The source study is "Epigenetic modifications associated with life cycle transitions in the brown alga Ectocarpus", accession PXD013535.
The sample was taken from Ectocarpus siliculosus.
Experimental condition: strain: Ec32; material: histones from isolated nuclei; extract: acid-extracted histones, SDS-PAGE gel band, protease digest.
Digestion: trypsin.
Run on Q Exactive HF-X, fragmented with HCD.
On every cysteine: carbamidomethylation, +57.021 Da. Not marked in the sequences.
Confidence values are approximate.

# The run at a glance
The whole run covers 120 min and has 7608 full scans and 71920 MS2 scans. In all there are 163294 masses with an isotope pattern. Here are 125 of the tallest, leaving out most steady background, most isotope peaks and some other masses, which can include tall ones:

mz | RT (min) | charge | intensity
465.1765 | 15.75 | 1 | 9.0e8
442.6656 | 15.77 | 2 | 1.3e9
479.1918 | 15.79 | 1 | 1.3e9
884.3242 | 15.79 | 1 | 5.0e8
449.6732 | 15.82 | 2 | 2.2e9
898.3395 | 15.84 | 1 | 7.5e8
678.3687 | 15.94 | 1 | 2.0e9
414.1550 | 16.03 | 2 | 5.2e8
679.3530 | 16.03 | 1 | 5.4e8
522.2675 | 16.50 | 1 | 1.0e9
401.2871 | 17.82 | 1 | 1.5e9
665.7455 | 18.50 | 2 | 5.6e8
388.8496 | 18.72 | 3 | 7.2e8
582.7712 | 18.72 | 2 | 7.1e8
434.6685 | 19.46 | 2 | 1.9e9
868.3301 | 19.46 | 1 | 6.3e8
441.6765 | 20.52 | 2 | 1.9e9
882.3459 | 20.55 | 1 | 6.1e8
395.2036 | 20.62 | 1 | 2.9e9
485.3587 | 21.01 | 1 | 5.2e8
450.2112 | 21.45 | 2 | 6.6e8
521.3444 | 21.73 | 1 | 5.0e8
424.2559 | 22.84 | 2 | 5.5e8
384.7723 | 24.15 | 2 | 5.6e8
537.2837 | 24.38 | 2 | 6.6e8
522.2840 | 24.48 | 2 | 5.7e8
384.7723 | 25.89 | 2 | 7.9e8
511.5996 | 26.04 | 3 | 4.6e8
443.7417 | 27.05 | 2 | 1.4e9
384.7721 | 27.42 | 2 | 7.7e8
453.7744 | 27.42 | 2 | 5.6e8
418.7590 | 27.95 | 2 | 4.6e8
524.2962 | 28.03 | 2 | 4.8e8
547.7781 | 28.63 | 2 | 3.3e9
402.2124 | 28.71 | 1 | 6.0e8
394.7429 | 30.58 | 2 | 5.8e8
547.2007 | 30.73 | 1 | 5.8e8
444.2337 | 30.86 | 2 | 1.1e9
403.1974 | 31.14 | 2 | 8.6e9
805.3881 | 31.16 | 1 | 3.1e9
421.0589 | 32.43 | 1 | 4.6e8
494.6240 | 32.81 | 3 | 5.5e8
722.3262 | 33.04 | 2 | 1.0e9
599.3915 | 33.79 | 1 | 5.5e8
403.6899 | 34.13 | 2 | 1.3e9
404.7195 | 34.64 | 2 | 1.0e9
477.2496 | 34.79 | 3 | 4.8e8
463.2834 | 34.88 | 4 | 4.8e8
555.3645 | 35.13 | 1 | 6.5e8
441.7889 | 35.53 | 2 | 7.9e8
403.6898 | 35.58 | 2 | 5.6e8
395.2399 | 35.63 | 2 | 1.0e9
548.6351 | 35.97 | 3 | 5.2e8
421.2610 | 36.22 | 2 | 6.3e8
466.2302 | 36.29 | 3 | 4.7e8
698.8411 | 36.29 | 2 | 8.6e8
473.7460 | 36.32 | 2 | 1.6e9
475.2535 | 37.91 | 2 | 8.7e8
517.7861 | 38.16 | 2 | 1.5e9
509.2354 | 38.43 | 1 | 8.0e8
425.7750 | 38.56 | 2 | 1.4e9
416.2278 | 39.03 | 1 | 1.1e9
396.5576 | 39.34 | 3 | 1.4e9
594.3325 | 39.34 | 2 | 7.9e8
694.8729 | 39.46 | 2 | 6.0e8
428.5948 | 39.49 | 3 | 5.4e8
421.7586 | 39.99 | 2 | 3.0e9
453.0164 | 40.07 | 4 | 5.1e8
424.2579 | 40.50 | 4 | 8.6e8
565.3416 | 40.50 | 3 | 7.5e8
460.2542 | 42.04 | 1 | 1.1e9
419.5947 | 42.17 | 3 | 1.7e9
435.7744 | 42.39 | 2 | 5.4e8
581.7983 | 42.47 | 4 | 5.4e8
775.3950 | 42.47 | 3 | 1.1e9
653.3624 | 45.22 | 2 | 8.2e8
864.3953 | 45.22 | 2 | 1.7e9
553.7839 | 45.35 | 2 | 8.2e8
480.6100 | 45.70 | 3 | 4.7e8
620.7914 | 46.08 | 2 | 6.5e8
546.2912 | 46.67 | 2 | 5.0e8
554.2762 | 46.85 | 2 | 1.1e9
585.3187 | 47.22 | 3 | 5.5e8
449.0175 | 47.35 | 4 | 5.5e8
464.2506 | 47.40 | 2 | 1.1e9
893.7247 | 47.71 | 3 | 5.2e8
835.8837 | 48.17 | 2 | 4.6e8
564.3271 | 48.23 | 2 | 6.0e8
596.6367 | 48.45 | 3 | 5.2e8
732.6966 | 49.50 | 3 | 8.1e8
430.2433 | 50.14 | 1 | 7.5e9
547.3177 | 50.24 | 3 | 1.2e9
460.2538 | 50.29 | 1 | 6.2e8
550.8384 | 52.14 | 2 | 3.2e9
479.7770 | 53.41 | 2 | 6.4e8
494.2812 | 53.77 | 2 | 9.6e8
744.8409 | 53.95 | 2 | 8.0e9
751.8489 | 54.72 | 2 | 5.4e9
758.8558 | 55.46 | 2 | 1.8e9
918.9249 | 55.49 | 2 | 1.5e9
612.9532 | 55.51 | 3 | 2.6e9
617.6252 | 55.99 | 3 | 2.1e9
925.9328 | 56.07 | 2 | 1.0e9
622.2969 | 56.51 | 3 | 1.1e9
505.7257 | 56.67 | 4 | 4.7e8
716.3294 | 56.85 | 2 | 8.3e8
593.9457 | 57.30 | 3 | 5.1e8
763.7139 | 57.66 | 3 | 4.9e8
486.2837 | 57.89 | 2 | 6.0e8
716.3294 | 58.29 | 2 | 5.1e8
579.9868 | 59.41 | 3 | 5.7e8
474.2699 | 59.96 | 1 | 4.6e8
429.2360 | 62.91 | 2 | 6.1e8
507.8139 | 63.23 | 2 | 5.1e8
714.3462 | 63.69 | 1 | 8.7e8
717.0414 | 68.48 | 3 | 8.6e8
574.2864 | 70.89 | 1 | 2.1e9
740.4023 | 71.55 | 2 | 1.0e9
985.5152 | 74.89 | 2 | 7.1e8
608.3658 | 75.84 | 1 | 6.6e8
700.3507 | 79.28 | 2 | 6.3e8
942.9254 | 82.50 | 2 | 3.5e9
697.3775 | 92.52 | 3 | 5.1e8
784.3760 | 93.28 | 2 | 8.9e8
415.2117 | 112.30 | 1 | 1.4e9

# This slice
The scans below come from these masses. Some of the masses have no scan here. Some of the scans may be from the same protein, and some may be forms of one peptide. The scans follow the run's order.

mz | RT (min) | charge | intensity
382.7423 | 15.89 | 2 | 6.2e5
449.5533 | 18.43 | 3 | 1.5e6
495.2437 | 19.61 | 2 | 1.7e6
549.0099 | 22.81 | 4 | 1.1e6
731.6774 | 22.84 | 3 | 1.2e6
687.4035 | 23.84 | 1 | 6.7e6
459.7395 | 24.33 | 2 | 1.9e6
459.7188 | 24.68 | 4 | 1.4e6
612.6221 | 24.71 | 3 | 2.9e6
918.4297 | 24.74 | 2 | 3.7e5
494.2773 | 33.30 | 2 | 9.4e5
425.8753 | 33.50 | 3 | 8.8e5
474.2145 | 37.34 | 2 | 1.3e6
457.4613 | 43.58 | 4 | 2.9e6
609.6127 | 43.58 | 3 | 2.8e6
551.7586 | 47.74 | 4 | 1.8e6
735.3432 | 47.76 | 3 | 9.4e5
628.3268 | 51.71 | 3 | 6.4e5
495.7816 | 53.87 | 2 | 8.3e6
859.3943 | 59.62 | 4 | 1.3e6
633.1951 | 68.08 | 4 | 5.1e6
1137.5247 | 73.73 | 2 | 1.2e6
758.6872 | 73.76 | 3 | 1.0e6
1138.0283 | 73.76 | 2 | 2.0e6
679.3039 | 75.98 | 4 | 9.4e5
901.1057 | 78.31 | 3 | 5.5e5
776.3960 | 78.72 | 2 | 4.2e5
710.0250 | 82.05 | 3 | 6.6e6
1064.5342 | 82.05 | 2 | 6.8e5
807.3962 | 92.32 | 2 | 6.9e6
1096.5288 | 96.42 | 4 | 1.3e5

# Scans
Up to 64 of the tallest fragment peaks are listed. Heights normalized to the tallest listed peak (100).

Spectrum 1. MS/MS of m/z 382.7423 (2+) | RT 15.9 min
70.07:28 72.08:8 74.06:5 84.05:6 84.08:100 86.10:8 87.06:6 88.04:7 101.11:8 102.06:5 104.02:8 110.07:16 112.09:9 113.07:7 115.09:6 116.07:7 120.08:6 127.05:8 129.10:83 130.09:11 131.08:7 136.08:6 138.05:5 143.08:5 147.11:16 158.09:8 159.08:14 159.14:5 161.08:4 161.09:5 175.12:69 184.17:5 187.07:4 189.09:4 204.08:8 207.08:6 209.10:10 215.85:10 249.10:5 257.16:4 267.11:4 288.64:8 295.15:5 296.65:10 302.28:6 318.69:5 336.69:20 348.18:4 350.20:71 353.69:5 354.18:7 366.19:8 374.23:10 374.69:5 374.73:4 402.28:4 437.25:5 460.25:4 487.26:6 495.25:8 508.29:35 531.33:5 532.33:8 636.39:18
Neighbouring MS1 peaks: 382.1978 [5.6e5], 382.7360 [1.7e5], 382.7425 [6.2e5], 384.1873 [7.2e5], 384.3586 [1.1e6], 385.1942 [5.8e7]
Matched peaks: nothing assigned
Top candidate: unidentified

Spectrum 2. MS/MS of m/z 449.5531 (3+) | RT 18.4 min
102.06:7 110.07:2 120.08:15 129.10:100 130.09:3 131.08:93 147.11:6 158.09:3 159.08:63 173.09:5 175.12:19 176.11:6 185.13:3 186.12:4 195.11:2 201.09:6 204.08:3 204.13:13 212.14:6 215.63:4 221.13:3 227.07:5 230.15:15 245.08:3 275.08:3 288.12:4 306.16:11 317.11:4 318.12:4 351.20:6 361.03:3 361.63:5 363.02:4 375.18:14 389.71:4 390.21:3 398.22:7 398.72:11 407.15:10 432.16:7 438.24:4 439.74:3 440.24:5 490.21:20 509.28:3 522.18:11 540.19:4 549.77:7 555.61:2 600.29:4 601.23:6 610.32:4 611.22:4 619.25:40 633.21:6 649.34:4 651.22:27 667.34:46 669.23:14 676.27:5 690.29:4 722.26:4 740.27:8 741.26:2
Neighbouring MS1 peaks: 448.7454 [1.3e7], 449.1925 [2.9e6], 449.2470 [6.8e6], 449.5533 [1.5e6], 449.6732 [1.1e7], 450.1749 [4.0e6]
Matched peaks: 110.07: immonium H, 120.08: immonium F, 129.10: y1-H2O, 130.09: y1-NH3, 147.11: y1, 186.12: y2-H2O, 204.13: y2, 221.13: a2, 549.77: y11^2, 600.29: y12^2
Top candidate: FTSGDHVARGDGK (prob. 55%)
Source protein: L-ascorbate peroxidase (APX, D7G168), if the peptide is right
Another precursor seems to contribute: TKGTASFGK (2+), giving 230.15: b2, 351.20: y3, 438.24: y4, 509.28: y5, 610.32: y6, 667.34: y7

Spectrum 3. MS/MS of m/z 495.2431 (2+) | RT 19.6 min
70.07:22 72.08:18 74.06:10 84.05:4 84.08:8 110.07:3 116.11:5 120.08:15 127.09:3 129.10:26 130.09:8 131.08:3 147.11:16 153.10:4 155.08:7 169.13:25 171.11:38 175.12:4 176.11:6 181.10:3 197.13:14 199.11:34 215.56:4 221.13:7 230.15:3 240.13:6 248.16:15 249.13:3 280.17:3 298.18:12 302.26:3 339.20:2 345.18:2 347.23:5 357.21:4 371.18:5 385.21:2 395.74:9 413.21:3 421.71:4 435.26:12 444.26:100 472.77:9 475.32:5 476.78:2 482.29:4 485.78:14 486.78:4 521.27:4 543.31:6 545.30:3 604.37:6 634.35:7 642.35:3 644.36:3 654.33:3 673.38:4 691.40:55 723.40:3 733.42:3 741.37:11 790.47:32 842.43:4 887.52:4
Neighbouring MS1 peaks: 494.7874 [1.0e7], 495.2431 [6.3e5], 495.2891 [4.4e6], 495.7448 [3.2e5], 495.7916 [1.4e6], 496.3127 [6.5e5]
Matched peaks: 72.08: immonium V, 74.06: immonium T, 110.07: immonium H, 120.08: immonium F, 175.12: y1, 221.13: a2, 249.13: b2, 371.18: y7^2, 421.71: y8^2, 482.29: y4, 654.33: y6, 741.37: y7
Top candidate: FTSGDHVAR (prob. 90%)
Source protein: L-ascorbate peroxidase (APX, D7G168)
Another precursor seems to contribute: TPVSEKVTK (2+), giving 147.11: y1, 199.11: b2, 248.16: y2, 298.18: b3, 347.23: y3, 385.21: b4, 475.32: y4, 604.37: y5, 642.35: b6, 691.40: y6, 790.47: y7, 887.52: y8

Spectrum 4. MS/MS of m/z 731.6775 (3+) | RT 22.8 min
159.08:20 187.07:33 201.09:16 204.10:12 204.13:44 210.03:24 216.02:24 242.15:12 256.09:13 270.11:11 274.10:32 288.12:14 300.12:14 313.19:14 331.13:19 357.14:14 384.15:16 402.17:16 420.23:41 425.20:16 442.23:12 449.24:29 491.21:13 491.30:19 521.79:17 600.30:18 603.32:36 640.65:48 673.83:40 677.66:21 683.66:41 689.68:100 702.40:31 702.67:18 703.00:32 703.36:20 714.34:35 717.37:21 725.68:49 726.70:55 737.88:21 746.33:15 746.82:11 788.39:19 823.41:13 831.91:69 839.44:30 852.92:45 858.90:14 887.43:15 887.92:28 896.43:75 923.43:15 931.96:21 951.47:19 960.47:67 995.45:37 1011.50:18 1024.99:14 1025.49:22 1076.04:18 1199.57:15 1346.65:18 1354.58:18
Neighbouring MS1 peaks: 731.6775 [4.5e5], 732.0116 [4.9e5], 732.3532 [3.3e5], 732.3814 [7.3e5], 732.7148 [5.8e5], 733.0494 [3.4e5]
Matched peaks: 159.08: int GE-CO, 187.07: int GE, 201.09: int AE, 204.13: y2, 256.09: b3-H2O, 270.11: int AES-H2O, 274.10: b3, 288.12: int AES, 331.13: b4, 384.15: b5-H2O, 402.17: b5, 420.23: y8^2, 600.30: y12^2, 603.32: y6, 640.65: y19^3, 673.83: y13^2, 683.66: y20^3, 702.40: y7, 702.67: y21^3, 703.00: y21^3 M+1, 725.68: precursor-H2O^3, 737.88: y14^2, 746.33: b15^2, 788.39: y15^2, 823.41: y16-NH3^2, 831.91: y16^2, 839.44: y8, 887.43: y17-H2O^2, 887.92: y17-NH3^2, 896.43: y17^2, 923.43: y18-NH3^2, 931.96: y18^2, 951.47: y19-H2O^2, 960.47: y19^2, 995.45: b20^2, 1011.50: y10, 1024.99: y20^2, 1025.49: y20^2 M+1, 1199.57: y12, 1346.65: y13, 1354.58: b14
Top candidate: SGEGAESTKFTSGDHVARGDGK (prob. 99%)
Source protein: L-ascorbate peroxidase (APX, D7G168)

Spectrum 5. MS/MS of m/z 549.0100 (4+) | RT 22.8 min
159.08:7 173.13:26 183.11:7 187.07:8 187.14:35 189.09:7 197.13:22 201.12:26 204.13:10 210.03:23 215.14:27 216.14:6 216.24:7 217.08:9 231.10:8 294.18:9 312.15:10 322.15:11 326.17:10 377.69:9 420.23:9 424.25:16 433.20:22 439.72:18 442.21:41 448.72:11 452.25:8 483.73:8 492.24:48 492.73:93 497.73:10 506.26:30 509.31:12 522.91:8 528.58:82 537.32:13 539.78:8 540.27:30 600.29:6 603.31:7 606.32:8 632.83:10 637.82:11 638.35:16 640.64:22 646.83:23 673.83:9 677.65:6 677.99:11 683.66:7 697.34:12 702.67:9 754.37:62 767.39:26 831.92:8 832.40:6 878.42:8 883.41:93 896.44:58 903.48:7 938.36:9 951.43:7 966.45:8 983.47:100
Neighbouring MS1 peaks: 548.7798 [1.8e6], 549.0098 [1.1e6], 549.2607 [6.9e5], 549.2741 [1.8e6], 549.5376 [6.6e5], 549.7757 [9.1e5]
Same neutral mass as scan 4, at another charge and at about the same time. Shared peaks include scan 4's y8^2, y12^2, y13^2, y16^2, y17^2, y19^3, y20^3 and y21^3.
Matched peaks: 204.13: y2, 420.23: y8^2, 497.73: b10^2, 506.26: y10^2, 600.29: y12^2, 603.31: y6, 640.64: y19^3, 673.83: y13^2, 683.66: y20^3, 702.67: y21^3, 831.92: y16^2, 896.44: y17^2
Top candidate: SGEGAESTKFTSGDHVARGDGK (prob. 90%)
Source protein: L-ascorbate peroxidase (APX, D7G168)
Another precursor seems to contribute: LTEGCSFRK (2+), giving 215.14: b2, 537.32: y4, 697.34: y5, 754.37: y6, 883.41: y7, 951.43: b8

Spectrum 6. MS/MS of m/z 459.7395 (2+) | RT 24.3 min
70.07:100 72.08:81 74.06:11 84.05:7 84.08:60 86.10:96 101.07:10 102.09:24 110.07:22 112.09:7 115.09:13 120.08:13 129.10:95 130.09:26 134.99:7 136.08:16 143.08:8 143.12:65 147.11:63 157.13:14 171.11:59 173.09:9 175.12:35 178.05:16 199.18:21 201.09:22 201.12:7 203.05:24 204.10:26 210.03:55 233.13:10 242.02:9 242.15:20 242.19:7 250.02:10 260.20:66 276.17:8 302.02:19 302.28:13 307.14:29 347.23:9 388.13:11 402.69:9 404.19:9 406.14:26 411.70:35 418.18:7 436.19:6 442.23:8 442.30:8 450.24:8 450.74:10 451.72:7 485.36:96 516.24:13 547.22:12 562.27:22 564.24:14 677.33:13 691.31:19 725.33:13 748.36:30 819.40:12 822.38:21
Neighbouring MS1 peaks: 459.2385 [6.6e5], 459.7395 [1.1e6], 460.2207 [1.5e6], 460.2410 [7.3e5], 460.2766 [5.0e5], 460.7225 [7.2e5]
Matched peaks: 72.08: immonium V, 84.05: immonium E-H2O, 84.08: immonium K-NH3, 86.10: immonium L/I, 101.07: immonium Q, 129.10: y1-H2O, 130.09: y1-NH3, 143.12: a2, 147.11: y1, 171.11: b2, 242.15: b3, 307.14: y2, 418.18: y3-H2O, 436.19: y3, 442.23: int ALQE, 450.74: precursor-H2O^2, 547.22: y4-NH3, 564.24: y4, 677.33: y5, 748.36: y6, 819.40: y7
Top candidate: VAALQECK (prob. 99%)
Source protein: L-ascorbate peroxidase (APX, D7G168)

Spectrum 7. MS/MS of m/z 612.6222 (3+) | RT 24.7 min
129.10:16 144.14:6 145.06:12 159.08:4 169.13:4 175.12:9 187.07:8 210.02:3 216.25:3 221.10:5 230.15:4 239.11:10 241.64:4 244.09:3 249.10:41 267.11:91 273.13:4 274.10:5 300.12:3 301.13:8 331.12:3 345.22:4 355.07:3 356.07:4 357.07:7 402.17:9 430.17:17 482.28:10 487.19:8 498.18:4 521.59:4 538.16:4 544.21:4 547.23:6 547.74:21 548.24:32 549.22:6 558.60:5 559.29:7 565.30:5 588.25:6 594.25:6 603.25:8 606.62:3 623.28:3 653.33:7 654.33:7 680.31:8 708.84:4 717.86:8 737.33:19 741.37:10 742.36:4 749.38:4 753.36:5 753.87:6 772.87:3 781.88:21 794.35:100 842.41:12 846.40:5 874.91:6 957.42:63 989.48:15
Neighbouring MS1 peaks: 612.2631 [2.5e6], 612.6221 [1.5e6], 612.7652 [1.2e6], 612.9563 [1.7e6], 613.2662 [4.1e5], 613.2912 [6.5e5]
Compared with scan 4, this peptide measures about 357.17 Da lighter. The peaks in common include that scan's b3 and b4. Moved by the same mass, divided by the ion's charge: scan 4's y8 to 482.28 (y4 here), y8^2 to 241.64 (y4^2 here), y10 to 654.33 (y6 here), y12 to 842.41 (y8 here), y13 to 989.48 (y9 here).
Matched peaks: 145.06: b2, 175.12: y1, 241.64: y4^2, 244.09: int GEG, 274.10: b3, 331.12: b4, 345.22: y3, 482.28: y4, 521.59: y15^3, 559.29: y10^2, 606.62: precursor-H2O^3, 653.33: y12^2, 654.33: y6, 708.84: y13-H2O^2, 717.86: y13^2, 741.37: y7, 753.36: y14^2, 753.87: y14^2 M+1, 772.87: y15-H2O^2, 781.88: y15^2, 842.41: y8, 846.40: y16^2, 874.91: y17^2, 989.48: y9
Top candidate: SGEGAESTKFTSGDHVAR (prob. 99%)
Source protein: L-ascorbate peroxidase (APX, D7G168)

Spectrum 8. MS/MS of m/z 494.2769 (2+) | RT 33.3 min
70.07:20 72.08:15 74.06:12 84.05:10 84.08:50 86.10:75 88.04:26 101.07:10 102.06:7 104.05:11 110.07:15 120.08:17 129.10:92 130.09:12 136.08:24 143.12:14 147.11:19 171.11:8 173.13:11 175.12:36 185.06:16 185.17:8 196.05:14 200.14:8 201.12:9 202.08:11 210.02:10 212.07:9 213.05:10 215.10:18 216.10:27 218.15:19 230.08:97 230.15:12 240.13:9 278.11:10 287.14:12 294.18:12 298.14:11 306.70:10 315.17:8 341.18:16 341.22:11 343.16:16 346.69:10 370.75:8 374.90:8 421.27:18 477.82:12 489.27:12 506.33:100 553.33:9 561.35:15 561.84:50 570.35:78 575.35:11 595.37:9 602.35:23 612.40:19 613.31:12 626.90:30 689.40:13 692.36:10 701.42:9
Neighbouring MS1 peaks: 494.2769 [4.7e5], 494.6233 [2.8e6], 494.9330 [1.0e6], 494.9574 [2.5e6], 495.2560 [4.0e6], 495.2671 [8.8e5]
Matched peaks: 72.08: immonium V, 74.06: a1, 84.08: immonium K-NH3, 86.10: immonium L/I, 88.04: immonium D, 129.10: y1-H2O, 130.09: y1-NH3, 147.11: y1, 216.10: b2, 287.14: b3, 489.27: y5, 602.35: y6, 701.42: y7
Top candidate: TNAVIDGAVK (prob. 95%)
Source protein: Uncharacterized protein (Esi_0017_0203, D7FMR0)

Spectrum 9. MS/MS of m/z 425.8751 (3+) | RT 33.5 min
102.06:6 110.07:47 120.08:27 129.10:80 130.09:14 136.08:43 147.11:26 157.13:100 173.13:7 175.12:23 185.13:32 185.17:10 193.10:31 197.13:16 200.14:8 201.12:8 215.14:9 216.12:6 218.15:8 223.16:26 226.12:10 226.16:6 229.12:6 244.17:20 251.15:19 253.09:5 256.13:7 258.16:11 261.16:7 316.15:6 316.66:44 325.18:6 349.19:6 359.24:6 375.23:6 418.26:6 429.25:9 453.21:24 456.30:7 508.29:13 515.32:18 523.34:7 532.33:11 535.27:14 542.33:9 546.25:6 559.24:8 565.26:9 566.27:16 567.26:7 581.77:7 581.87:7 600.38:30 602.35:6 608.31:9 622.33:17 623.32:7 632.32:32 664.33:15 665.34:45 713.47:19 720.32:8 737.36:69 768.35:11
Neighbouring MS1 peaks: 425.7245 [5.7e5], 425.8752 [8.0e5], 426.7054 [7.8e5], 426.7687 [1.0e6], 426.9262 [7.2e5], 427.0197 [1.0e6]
Matched peaks: 110.07: immonium H, 129.10: y1-H2O, 130.09: y1-NH3, 136.08: immonium Y, 147.11: y1, 157.13: a2, 185.13: b2, 261.16: y2, 453.21: y8^2, 546.25: y9^2, 565.26: b10^2, 581.77: y10^2, 768.35: y7
Top candidate: LAWHDAGTYNK (prob. 99%)
Source protein: L-ascorbate peroxidase (APX, D7G168)

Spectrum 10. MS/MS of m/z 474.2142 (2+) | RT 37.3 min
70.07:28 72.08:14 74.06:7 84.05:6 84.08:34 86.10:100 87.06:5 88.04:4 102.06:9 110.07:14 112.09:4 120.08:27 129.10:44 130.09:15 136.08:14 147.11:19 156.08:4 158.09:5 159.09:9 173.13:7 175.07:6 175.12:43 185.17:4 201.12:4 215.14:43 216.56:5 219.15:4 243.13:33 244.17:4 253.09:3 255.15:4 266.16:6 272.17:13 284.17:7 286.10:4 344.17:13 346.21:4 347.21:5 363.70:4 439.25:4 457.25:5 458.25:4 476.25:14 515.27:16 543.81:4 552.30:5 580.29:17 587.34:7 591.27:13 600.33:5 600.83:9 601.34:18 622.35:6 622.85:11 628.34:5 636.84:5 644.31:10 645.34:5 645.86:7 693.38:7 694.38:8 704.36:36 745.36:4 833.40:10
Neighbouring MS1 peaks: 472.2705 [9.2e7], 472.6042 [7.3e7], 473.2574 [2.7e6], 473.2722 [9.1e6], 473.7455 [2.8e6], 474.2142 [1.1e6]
Matched peaks: 70.07: immonium P, 74.06: immonium T, 84.05: immonium E-H2O, 88.04: a1, 102.06: immonium E, 112.09: immonium R-NH3, 158.09: y1-NH3, 159.09: immonium W, 175.07: a2, 175.12: y1, 255.15: y2-NH3, 272.17: y2, 286.10: b3-H2O, 458.25: y3, 515.27: y4, 644.31: y5, 745.36: y6
Top candidate: DSTEGWPR (prob. 99%)
Source protein: L-ascorbate peroxidase (APX, D7G168)

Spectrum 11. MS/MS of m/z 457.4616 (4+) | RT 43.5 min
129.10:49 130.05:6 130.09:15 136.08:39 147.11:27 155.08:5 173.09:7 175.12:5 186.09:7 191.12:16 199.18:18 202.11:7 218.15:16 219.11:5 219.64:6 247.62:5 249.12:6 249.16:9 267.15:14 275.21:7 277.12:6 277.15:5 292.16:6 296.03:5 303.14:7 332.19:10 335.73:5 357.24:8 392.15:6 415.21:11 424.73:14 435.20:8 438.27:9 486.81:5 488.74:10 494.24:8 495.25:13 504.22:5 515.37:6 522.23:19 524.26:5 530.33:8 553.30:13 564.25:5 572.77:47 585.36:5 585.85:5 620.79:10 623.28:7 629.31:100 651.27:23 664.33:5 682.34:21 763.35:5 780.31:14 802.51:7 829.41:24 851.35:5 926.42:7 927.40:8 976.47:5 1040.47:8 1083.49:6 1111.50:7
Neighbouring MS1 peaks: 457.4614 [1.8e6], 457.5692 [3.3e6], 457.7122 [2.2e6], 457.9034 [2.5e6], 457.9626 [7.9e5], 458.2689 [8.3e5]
Matched peaks: 129.10: y1-H2O, 130.09: y1-NH3, 136.08: immonium Y, 147.11: y1, 219.64: y3^2, 275.21: y2, 277.15: y4^2, 303.14: b2-NH3, 392.15: int FED, 415.21: y6^2, 435.20: b3, 438.27: y3, 488.74: y7^2, 494.24: a4, 504.22: b4-H2O, 522.23: b4, 524.26: y8^2, 553.30: y4, 564.25: b9-H2O^2, 623.28: a5, 651.27: b5, 664.33: y5-H2O, 682.34: y5, 780.31: b6, 829.41: y6, 851.35: b7, 976.47: y7
Top candidate: YRDSEEAFFEDYKK (prob. 99%)
Source protein: L-ascorbate peroxidase (APX, D7G168)

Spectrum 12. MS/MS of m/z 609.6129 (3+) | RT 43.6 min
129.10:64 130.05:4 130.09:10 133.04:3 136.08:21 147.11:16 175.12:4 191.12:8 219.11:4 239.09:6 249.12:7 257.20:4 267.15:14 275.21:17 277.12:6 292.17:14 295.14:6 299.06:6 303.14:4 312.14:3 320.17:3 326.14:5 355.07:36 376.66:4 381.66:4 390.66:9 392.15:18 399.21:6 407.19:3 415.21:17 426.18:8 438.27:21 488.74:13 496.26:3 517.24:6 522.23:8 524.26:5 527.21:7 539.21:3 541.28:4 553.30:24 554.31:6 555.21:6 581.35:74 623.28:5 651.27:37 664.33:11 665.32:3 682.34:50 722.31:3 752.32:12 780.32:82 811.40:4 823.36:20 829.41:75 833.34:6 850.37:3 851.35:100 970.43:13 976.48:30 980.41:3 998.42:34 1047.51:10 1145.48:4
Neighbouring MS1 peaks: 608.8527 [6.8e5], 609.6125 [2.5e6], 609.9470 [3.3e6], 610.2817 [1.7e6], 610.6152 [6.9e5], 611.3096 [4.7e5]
The same neutral mass as scan 11, in a different charge state and at about the same time. Shared peaks include scan 11's y3, y4, y5, y6, y6^2, y7, y7^2 and y8^2.
Matched peaks: 129.10: y1-H2O, 130.09: y1-NH3, 136.08: immonium Y, 147.11: y1, 191.12: int AF-CO, 219.11: int AF, 249.12: int FE-CO, 257.20: y2-H2O, 267.15: int FF-CO, 275.21: y2, 277.12: int FE, 292.17: int YK, 295.14: int FF, 303.14: b2-NH3, 320.17: b2, 326.14: b5^2, 381.66: b6-H2O^2, 390.66: b6^2, 392.15: int FED, 407.19: int DYK, 415.21: y6^2, 426.18: b7^2, 438.27: y3, 488.74: y7^2, 522.23: b4, 524.26: y8^2, 539.21: int FFED, 553.30: y4, 555.21: int FEDY, 623.28: a5, 651.27: b5, 664.33: y5-H2O, 682.34: y5, 752.32: a6, 780.32: b6, 811.40: y6-H2O, 823.36: a7, 829.41: y6, 833.34: b7-H2O, 851.35: b7, 970.43: a8, 976.48: y7, 980.41: b8-H2O, 998.42: b8, 1047.51: y8, 1145.48: b9
Top candidate: YRDSEEAFFEDYKK (prob. 99%)
Source protein: L-ascorbate peroxidase (APX, D7G168)

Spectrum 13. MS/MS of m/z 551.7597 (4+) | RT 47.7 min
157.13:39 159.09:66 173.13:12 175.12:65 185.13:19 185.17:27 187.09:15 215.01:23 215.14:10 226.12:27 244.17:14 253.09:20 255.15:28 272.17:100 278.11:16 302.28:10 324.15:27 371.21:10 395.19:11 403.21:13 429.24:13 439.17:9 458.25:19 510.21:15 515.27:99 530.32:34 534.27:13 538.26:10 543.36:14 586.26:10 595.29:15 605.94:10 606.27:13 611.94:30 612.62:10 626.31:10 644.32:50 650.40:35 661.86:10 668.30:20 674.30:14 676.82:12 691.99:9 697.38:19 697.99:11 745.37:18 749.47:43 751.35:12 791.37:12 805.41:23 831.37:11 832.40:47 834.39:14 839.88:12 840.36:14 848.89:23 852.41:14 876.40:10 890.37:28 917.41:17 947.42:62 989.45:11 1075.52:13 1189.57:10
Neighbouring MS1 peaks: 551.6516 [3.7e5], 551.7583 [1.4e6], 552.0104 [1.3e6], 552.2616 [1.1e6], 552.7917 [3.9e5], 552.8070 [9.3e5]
Relative to scan 9, the neutral mass is about 928.41 Da heavier. Recurring here: that scan's b2. Shifted by that mass, divided by the ion's charge: scan 9's y1 to 1075.52 (y9 here), y2 to 1189.57 (y10 here), y8^2 to 917.41 (y16^2 here).
Matched peaks: 157.13: a2, 159.09: immonium W, 175.12: y1, 185.13: b2, 253.09: int HD, 255.15: y2-NH3, 272.17: y2, 278.11: int YN, 324.15: int WH, 371.21: b3, 395.19: int AWH, 439.17: int WHD, 458.25: y3, 510.21: int AWHD, 515.27: y4, 538.26: y9^2, 595.29: y10^2, 611.94: y16^3, 626.31: y5-H2O, 644.32: y5, 676.82: y11^2, 745.37: y6, 751.35: b7, 791.37: y14^2, 832.40: y7, 834.39: b8-H2O, 839.88: y15-H2O^2, 840.36: y15-NH3^2, 848.89: y15^2, 917.41: y16^2, 947.42: y8, 1075.52: y9, 1189.57: y10
Top candidate: LAWHDAGTYNKDSTEGWPR (prob. 99%)
Source protein: L-ascorbate peroxidase (APX, D7G168)

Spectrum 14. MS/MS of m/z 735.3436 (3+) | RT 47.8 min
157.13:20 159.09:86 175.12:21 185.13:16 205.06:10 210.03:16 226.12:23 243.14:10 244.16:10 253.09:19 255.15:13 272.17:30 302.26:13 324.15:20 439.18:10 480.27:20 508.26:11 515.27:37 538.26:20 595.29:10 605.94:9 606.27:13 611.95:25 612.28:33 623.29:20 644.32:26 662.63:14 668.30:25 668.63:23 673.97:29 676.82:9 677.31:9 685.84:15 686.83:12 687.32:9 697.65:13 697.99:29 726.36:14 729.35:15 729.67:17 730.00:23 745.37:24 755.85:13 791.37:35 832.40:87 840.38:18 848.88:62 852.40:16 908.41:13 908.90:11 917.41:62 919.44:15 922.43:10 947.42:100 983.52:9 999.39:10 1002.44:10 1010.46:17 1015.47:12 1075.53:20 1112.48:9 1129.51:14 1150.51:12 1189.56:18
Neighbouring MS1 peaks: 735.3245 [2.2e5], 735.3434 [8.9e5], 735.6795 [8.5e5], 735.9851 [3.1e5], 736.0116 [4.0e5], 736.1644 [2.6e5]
Same neutral mass as scan 13, in a different charge state and at about the same time. Shared peaks include that scan's y9^2, y10, y10^2, y11^2, y14^2, y15^2, y16^2 and y16^3.
Matched peaks: 157.13: a2, 159.09: immonium W, 175.12: y1, 185.13: b2, 243.14: int NK, 253.09: int HD, 255.15: y2-NH3, 272.17: y2, 324.15: int WH, 439.18: int WHD, 480.27: a4, 508.26: b4, 515.27: y4, 538.26: y9^2, 595.29: y10^2, 611.95: y16^3, 612.28: y16^3 M+1, 623.29: b5, 644.32: y5, 668.30: y11-NH3^2, 673.97: y17^3, 676.82: y11^2, 686.83: b12^2, 697.65: y18^3, 697.99: y18^3 M+1, 729.35: precursor-H2O^3, 729.67: precursor-NH3^3, 745.37: y6, 755.85: y13^2, 791.37: y14^2, 832.40: y7, 840.38: y15-NH3^2, 848.88: y15^2, 852.40: b8, 908.41: y16-H2O^2, 908.90: y16-NH3^2, 917.41: y16^2, 947.42: y8, 1010.46: y17^2, 1015.47: b9, 1075.53: y9, 1112.48: b10-NH3, 1129.51: b10, 1189.56: y10
Top candidate: LAWHDAGTYNKDSTEGWPR (prob. 99%)
Source protein: L-ascorbate peroxidase (APX, D7G168)

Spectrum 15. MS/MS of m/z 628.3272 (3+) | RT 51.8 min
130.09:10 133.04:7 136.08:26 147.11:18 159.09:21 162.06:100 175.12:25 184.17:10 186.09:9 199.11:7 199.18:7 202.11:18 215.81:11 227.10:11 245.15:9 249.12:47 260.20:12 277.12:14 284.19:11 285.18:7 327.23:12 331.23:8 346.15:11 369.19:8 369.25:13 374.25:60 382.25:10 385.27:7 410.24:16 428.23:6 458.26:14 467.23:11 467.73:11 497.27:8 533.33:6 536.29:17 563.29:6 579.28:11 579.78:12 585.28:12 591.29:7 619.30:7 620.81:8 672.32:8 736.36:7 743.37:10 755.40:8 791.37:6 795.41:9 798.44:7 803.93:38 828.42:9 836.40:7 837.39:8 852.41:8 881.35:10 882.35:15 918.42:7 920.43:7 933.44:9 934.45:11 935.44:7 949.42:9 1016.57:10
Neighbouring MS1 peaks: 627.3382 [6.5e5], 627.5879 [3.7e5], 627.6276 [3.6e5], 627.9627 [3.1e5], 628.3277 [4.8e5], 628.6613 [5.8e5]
Matched peaks: 130.09: y1-NH3, 147.11: y1, 249.12: a2, 260.20: y2, 277.12: b2, 331.23: y3, 533.33: y5, 536.29: y16^3, 591.29: int PEINH, 755.40: y15^2, 803.93: y16^2, 1016.57: y11
Top candidate: FEPEINHGANAGLTTALK (prob. 90%)
Source protein: L-ascorbate peroxidase (APX, D7G168)

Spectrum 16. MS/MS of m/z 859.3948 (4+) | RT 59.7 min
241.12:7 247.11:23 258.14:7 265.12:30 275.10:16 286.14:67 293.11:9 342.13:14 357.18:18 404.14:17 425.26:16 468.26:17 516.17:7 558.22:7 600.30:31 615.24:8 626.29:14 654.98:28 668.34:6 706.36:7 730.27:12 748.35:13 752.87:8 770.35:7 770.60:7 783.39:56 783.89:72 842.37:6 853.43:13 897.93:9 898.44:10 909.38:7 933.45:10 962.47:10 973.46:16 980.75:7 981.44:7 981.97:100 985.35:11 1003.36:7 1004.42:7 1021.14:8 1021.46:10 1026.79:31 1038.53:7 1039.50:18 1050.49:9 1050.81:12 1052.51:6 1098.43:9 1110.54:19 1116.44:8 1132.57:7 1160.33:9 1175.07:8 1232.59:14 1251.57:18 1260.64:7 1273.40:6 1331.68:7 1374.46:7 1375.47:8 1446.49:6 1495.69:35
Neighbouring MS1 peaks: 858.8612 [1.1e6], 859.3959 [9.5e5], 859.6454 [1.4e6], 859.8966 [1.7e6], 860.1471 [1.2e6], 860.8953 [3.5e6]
Matched peaks: 258.14: a3, 286.14: b3, 357.18: b4, 425.26: y3, 468.26: int PAGNK, 516.17: int PED[Methyl]C, 626.29: y11^2, 654.98: y18^3, 668.34: y5, 730.27: int PED[Methyl]CVD, 748.35: y13^2, 853.43: y7, 897.93: y16^2, 933.45: y17^2, 973.46: y18-NH3^2, 981.97: y18^2, 1026.79: y28^3, 1038.53: y19^2, 1039.50: y9, 1050.49: y29^3, 1110.54: y21^2, 1175.07: y22^2, 1232.59: y23^2, 1251.57: y11, 1495.69: y13
Top candidate: DAVAPED[Methyl]CVDEGSLPAGNKPFPDADNAQDHLR (prob. 40%); alternatively DAVAPE[Methyl]DCVDEGSLPAGNKPFPDADNAQDHLR (prob. 40%); alternatively DAVAPEDCVD[Methyl]EGSLPAGNKPFPDADNAQDHLR (prob. 10%)
Source protein: L-ascorbate peroxidase (APX, D7G168)

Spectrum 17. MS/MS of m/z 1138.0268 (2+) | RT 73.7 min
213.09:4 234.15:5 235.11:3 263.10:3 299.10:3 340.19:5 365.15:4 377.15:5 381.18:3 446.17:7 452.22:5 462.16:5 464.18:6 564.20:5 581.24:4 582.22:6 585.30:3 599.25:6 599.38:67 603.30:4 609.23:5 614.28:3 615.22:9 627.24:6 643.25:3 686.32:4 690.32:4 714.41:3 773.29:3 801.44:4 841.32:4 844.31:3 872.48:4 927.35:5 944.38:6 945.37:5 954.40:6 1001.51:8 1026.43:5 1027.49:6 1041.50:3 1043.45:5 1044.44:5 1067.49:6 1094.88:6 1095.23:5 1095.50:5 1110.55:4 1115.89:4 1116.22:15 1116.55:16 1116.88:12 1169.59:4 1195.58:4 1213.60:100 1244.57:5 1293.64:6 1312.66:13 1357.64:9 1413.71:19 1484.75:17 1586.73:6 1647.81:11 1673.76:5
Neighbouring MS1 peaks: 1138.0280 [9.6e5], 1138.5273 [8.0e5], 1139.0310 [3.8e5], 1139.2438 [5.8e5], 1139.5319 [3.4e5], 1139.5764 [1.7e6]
Matched peaks: 213.09: int PD, 235.11: a2, 263.10: b2, 340.19: int PEL, 365.15: int NSY, 377.15: b3, 446.17: b4-H2O, 464.18: b4, 599.38: y5, 609.23: b5-H2O, 627.24: b5, 714.41: y6, 801.44: y7, 844.31: b7-NH3, 872.48: y8, 944.38: b8-H2O, 945.37: b8-NH3, 1001.51: y9, 1043.45: b9-H2O, 1116.55: y10, 1195.58: y11-H2O, 1213.60: y11, 1312.66: y12, 1413.71: y13, 1484.75: y14, 1647.81: y15
Top candidate: FDNSYYATVPDEASDPELLK isolated at M+1 (prob. 99%)
Source protein: L-ascorbate peroxidase (APX, D7G168)

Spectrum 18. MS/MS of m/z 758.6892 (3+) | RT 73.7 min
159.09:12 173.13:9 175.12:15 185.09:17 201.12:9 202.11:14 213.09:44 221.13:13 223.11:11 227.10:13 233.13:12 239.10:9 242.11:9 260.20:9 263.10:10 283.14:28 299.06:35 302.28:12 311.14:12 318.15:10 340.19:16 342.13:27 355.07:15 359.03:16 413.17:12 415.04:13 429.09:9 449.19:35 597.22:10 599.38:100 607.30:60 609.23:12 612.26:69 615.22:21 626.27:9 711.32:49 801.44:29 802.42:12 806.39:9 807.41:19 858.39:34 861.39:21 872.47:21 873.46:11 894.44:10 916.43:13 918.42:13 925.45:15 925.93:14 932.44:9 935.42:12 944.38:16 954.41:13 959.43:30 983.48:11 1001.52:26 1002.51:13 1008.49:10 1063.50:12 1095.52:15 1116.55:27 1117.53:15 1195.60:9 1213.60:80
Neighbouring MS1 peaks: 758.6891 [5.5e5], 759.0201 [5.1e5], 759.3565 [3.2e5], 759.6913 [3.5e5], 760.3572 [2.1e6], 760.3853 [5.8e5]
Matched peaks: 260.20: y2, 263.10: b2, 340.19: int PEL, 342.13: int PDE, 413.17: int PDEA, 599.38: y5, 607.30: y11^2, 609.23: b5-H2O, 615.22: int PDEASD, 801.44: y7, 872.47: y8, 944.38: b8-H2O, 1001.52: y9, 1116.55: y10, 1213.60: y11
Top candidate: FDNSYYATVPDEASDPELLK (prob. 90%)
Source protein: L-ascorbate peroxidase (APX, D7G168)

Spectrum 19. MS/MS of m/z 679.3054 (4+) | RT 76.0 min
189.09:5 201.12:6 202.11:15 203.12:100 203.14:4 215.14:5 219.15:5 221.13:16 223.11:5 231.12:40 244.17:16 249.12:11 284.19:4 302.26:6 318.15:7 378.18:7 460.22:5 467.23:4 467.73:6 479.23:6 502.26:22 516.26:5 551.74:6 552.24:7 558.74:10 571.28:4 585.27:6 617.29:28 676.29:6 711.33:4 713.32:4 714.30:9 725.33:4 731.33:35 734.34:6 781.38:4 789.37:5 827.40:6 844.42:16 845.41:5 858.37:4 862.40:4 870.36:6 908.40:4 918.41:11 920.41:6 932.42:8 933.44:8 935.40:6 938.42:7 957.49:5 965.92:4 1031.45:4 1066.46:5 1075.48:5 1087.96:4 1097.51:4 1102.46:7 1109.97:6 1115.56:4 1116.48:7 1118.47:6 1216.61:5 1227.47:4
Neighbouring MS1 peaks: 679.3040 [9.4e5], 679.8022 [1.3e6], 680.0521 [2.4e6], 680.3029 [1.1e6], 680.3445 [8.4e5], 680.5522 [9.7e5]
Matched peaks: 201.12: a2, 870.36: b20-NH3^2, 920.41: y19^2, 932.42: b11
Top candidate: LDVGFDGGGGGGGGGKNCHGTSPGPESQR (prob. 35%)
Source protein: RGS domain-containing protein (Esi_0097_0025, D7G9A7), if the peptide is right

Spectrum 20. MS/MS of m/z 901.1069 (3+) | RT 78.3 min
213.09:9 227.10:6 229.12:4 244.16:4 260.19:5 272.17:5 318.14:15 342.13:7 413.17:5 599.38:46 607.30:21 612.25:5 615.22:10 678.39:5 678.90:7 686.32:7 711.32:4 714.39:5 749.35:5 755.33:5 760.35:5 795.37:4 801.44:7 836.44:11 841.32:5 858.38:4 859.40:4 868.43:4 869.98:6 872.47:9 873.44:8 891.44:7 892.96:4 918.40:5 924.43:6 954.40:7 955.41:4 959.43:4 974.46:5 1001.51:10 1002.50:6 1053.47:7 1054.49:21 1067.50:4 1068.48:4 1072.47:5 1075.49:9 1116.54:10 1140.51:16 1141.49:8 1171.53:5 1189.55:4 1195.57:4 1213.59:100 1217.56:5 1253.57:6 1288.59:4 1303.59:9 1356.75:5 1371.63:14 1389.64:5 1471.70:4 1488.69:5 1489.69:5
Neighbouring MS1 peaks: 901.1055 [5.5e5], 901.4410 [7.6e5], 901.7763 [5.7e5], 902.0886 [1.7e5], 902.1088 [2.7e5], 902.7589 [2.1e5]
Relative to scan 18, the neutral mass is about 427.25 Da heavier. Recurring here: scan 18's y2, y5, y7, y8, y9, y10, y11 and y11^2.
Matched peaks: 213.09: int PD, 227.10: int PE, 260.19: y2, 272.17: a2, 342.13: int PDE, 413.17: int PDEA, 599.38: y5, 607.30: y11^2, 615.22: int PDEASD, 686.32: b11-H2O^2, 714.39: y6, 801.44: y7, 872.47: y8, 873.44: b7-H2O, 891.44: b7, 1001.51: y9, 1054.49: b8, 1116.54: y10, 1195.57: y11-H2O, 1213.59: y11, 1217.56: b9, 1288.59: b10, 1371.63: b11-H2O, 1389.64: b11, 1471.70: b12-NH3, 1488.69: b12, 1489.69: b12 M+1
Top candidate: WLKFDNSYYATVPDEASDPELLK (prob. 99%)
Source protein: L-ascorbate peroxidase (APX, D7G168)

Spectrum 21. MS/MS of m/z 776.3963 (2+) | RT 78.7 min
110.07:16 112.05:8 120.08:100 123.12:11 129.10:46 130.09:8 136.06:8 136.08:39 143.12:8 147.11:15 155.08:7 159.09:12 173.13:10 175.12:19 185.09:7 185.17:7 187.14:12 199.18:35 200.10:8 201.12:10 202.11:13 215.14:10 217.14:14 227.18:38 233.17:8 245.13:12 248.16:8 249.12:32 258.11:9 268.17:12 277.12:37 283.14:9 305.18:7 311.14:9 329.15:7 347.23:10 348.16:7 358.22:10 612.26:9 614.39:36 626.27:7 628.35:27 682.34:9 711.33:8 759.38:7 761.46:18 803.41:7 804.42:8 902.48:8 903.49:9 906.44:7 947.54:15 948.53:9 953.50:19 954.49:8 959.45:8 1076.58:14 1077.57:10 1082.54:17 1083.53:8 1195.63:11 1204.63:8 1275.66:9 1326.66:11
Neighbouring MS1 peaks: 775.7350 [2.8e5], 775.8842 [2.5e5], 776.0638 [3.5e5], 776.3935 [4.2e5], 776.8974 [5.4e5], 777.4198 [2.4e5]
Matched peaks: 120.08: immonium F, 129.10: y1-H2O, 130.09: y1-NH3, 147.11: y1, 159.09: immonium W, 200.10: int AGA, 248.16: y2, 249.12: a2, 258.11: int EAG, 268.17: int PAV, 277.12: b2, 329.15: int EAGA, 347.23: y3, 348.16: b3, 614.39: y6, 761.46: y7, 947.54: y8, 1076.58: y9, 1204.63: y11, 1275.66: y12
Top candidate: FEAGAEWFPAVVTK (prob. 99%)
Source protein: Tudor domain-containing protein (Esi_0158_0054, D8LG94)

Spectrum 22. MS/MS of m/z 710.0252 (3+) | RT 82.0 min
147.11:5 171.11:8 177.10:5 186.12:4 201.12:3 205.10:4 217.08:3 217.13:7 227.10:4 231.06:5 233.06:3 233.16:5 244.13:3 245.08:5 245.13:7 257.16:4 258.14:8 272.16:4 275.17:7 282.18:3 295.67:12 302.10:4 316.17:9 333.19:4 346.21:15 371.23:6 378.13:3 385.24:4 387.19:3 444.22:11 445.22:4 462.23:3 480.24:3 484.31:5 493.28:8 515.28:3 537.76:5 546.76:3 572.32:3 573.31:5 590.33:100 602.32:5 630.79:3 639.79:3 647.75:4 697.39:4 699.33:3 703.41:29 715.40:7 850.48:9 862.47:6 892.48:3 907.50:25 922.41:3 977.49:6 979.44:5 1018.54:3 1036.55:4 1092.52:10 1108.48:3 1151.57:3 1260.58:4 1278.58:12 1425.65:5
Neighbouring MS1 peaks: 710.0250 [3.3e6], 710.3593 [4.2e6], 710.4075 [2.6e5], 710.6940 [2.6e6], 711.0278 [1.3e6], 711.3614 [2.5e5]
Matched peaks: 147.11: y1, 171.11: b2, 177.10: int GF-CO, 201.12: int SL, 205.10: int GF, 217.08: int TD, 217.13: int PF-CO, 231.06: int DD, 244.13: int DK, 245.08: int DE, 245.13: int PF, 257.16: y2-H2O, 258.14: b5^2, 272.16: b3, 275.17: y2, 295.67: y5^2, 302.10: int DEG, 316.17: int PFA, 346.21: y3, 378.13: int FDD, 387.19: b4, 444.22: int PFAQ, 480.24: b9-H2O^2, 493.28: y4, 515.28: b5, 537.76: b10-H2O^2, 546.76: b10^2, 573.31: y5-NH3, 590.33: y5, 602.32: b6, 630.79: b12-H2O^2, 639.79: b12^2, 697.39: b7-H2O, 703.41: y6, 715.40: b7, 850.48: y7, 862.47: b8, 907.50: y8, 977.49: b9, 1018.54: y9-H2O, 1036.55: y9, 1092.52: b10, 1151.57: y10, 1260.58: b12-H2O, 1278.58: b12, 1425.65: b13
Top candidate: LGTDKSLFDDEGFLPFAQK (prob. 99%)
Source protein: L-ascorbate peroxidase (APX, D7G168)

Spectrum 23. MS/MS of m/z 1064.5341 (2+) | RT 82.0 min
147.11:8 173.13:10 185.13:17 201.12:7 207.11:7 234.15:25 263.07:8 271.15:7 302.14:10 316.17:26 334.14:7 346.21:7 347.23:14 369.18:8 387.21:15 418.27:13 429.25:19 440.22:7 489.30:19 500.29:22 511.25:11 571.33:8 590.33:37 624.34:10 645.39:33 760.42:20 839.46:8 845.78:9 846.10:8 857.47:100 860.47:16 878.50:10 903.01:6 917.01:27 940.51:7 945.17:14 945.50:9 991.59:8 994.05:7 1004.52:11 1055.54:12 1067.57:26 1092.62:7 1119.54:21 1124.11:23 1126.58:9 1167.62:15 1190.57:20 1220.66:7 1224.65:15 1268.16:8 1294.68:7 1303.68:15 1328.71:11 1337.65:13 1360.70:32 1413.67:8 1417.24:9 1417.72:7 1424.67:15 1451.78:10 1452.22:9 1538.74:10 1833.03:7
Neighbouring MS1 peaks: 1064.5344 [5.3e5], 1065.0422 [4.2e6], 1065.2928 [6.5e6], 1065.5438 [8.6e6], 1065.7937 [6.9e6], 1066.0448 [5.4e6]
The same neutral mass as scan 22, in a different charge state and at about the same time. Shared peaks include scan 22's y1, y3 and y5.
Matched peaks: 147.11: y1, 346.21: y3, 369.18: b4-H2O, 590.33: y5, 1055.54: precursor-H2O^2, 1413.67: y12, 1538.74: b14
Top candidate: LGTDKSLFDDEGFLPFAQK (prob. 60%)
Source protein: L-ascorbate peroxidase (APX, D7G168), if the peptide is right

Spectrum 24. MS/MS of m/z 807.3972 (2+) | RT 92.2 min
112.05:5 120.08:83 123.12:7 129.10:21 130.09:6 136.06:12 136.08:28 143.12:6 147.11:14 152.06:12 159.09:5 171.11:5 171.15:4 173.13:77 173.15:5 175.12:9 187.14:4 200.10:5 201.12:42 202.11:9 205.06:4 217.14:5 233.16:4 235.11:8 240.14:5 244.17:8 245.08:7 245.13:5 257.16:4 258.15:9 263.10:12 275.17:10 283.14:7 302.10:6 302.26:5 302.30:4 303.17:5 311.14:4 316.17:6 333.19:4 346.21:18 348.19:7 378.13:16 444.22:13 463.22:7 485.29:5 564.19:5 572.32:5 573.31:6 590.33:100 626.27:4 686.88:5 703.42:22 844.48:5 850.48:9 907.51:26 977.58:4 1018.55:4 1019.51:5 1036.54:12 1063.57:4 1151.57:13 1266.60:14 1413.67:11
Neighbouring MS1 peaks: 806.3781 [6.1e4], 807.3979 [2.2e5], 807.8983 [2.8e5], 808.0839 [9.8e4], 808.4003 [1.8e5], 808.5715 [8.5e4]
Compared with scan 22, this peptide measures about 514.27 Da lighter. Shared peaks include scan 22's y2, y3, y5, y6, y7, y8, y9 and y10. Moved by the same mass: scan 22's b7 to 201.12 (b2 here), b8 to 348.19 (b3 here), b9 to 463.22 (b4 here).
Matched peaks: 120.08: immonium F, 129.10: y1-H2O, 130.09: y1-NH3, 147.11: y1, 173.13: a2, 200.10: int AQ, 201.12: b2, 217.14: int PF-CO, 235.11: int FD-CO, 245.08: int DE, 245.13: int PF, 257.16: y2-H2O, 258.15: y2-NH3, 263.10: int FD, 275.17: y2, 302.10: int DEG, 316.17: int PFA, 346.21: y3, 348.19: b3, 378.13: int FDD, 444.22: int PFAQ, 463.22: b4, 573.31: y5-NH3, 590.33: y5, 703.42: y6, 850.48: y7, 907.51: y8, 1018.55: y9-H2O, 1019.51: y9-NH3, 1036.54: y9, 1151.57: y10, 1266.60: y11, 1413.67: y12
Top candidate: SLFDDEGFLPFAQK (prob. 99%)
Source protein: L-ascorbate peroxidase (APX, D7G168)

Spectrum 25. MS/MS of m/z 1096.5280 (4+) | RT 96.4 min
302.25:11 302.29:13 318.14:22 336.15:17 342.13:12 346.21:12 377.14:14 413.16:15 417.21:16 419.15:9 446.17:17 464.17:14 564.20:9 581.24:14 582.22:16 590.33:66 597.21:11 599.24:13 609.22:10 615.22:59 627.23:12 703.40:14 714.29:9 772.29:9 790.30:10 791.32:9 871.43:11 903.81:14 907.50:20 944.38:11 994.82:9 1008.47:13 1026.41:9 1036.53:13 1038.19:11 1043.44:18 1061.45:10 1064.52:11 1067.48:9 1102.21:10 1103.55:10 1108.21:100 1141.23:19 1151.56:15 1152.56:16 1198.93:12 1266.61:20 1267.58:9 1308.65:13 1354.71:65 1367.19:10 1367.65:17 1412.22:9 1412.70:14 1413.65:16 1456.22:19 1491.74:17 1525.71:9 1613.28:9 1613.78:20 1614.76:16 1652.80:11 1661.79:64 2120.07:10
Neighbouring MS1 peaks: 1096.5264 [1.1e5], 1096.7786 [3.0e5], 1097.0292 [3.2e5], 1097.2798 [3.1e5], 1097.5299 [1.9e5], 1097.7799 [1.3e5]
Relative to scan 22, this peptide measures about 2255.03 Da heavier. The peaks in common include that scan's y3, y5, y6, y8, y9 and y10.
Matched peaks: 318.14: int YAT-H2O, 336.15: int YAT, 342.13: int PDE, 346.21: y3, 377.14: b3, 413.16: int PDEA, 446.17: b4-H2O, 464.17: b4, 590.33: y5, 599.24: a5, 609.22: b5-H2O, 615.22: int PDEASD, 627.23: b5, 703.40: y6, 772.29: b6-H2O, 790.30: b6, 871.43: y15^2, 907.50: y8, 944.38: b8-H2O, 1036.53: y9, 1043.44: b9-H2O, 1061.45: b9, 1064.52: y19^2, 1108.21: y30^3, 1141.23: y31^3, 1151.56: y10, 1152.56: y10 M+1, 1266.61: y11, 1354.71: y24^2, 1412.22: y25^2, 1412.70: y38^3, 1413.65: y12, 1613.28: y29^2, 1613.78: y14, 1652.80: y30-H2O^2, 1661.79: y30^2
Top candidate: FDNSYYATVPDEASDPELLKLGTDKSLFDDEGFLPFAQK (prob. 99%)
Source protein: L-ascorbate peroxidase (APX, D7G168)

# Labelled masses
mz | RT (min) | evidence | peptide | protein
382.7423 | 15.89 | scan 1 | unknown | -
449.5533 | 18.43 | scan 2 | FTSGDHVARGDGK (uncertain) | APX, if the peptide is right
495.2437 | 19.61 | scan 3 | FTSGDHVAR | APX
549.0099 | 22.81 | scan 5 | SGEGAESTKFTSGDHVARGDGK | APX
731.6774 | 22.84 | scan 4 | SGEGAESTKFTSGDHVARGDGK | APX
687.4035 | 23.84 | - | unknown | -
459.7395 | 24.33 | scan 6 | VAALQECK | APX
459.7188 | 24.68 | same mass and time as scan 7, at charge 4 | SGEGAESTKFTSGDHVAR | APX
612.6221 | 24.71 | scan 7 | SGEGAESTKFTSGDHVAR | APX
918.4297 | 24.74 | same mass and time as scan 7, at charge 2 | SGEGAESTKFTSGDHVAR | APX
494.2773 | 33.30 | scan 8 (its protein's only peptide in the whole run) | TNAVIDGAVK | Uncharacterized protein (D7FMR0) (rests on one peptide)
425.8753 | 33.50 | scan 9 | LAWHDAGTYNK | APX
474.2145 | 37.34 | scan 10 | DSTEGWPR | APX
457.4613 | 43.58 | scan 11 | YRDSEEAFFEDYKK | APX
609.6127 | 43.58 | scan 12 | YRDSEEAFFEDYKK | APX
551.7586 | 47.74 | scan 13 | LAWHDAGTYNKDSTEGWPR | APX
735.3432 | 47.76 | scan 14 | LAWHDAGTYNKDSTEGWPR | APX
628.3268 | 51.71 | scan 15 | FEPEINHGANAGLTTALK | APX
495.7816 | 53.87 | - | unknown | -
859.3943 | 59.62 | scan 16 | DAVAPED[Methyl]CVDEGSLPAGNKPFPDADNAQDHLR (site uncertain) | APX
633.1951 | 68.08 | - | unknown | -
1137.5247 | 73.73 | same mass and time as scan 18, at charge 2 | FDNSYYATVPDEASDPELLK | APX
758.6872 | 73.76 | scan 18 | FDNSYYATVPDEASDPELLK | APX
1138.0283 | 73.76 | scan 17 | FDNSYYATVPDEASDPELLK isolated at M+1 | APX
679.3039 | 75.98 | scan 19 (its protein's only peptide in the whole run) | LDVGFDGGGGGGGGGKNCHGTSPGPESQR (only a guess) | RGS domain-containing protein (D7G9A7), if the peptide is right (rests on one peptide)
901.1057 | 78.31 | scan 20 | WLKFDNSYYATVPDEASDPELLK | APX
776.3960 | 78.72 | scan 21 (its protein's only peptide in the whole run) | FEAGAEWFPAVVTK | Tudor domain-containing protein (D8LG94) (rests on one peptide)
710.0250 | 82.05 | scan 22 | LGTDKSLFDDEGFLPFAQK | APX
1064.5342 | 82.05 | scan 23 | LGTDKSLFDDEGFLPFAQK (uncertain) | APX, if the peptide is right
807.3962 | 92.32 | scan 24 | SLFDDEGFLPFAQK | APX
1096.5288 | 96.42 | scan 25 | FDNSYYATVPDEASDPELLKLGTDKSLFDDEGFLPFAQK | APX

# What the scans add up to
- Scans 3, 4, 5, 6, 7, 9, 10, 11, 12, 13, 14, 15, 16, 17, 18, 20, 22, 24 and 25: 15 peptides of L-ascorbate peroxidase (APX, D7G168). These scans cover residues 93-100, 119-137, 147-164, 206-237, 267-288 and 303-358 of its 378 residues. Scans 2 and 23 may belong here too.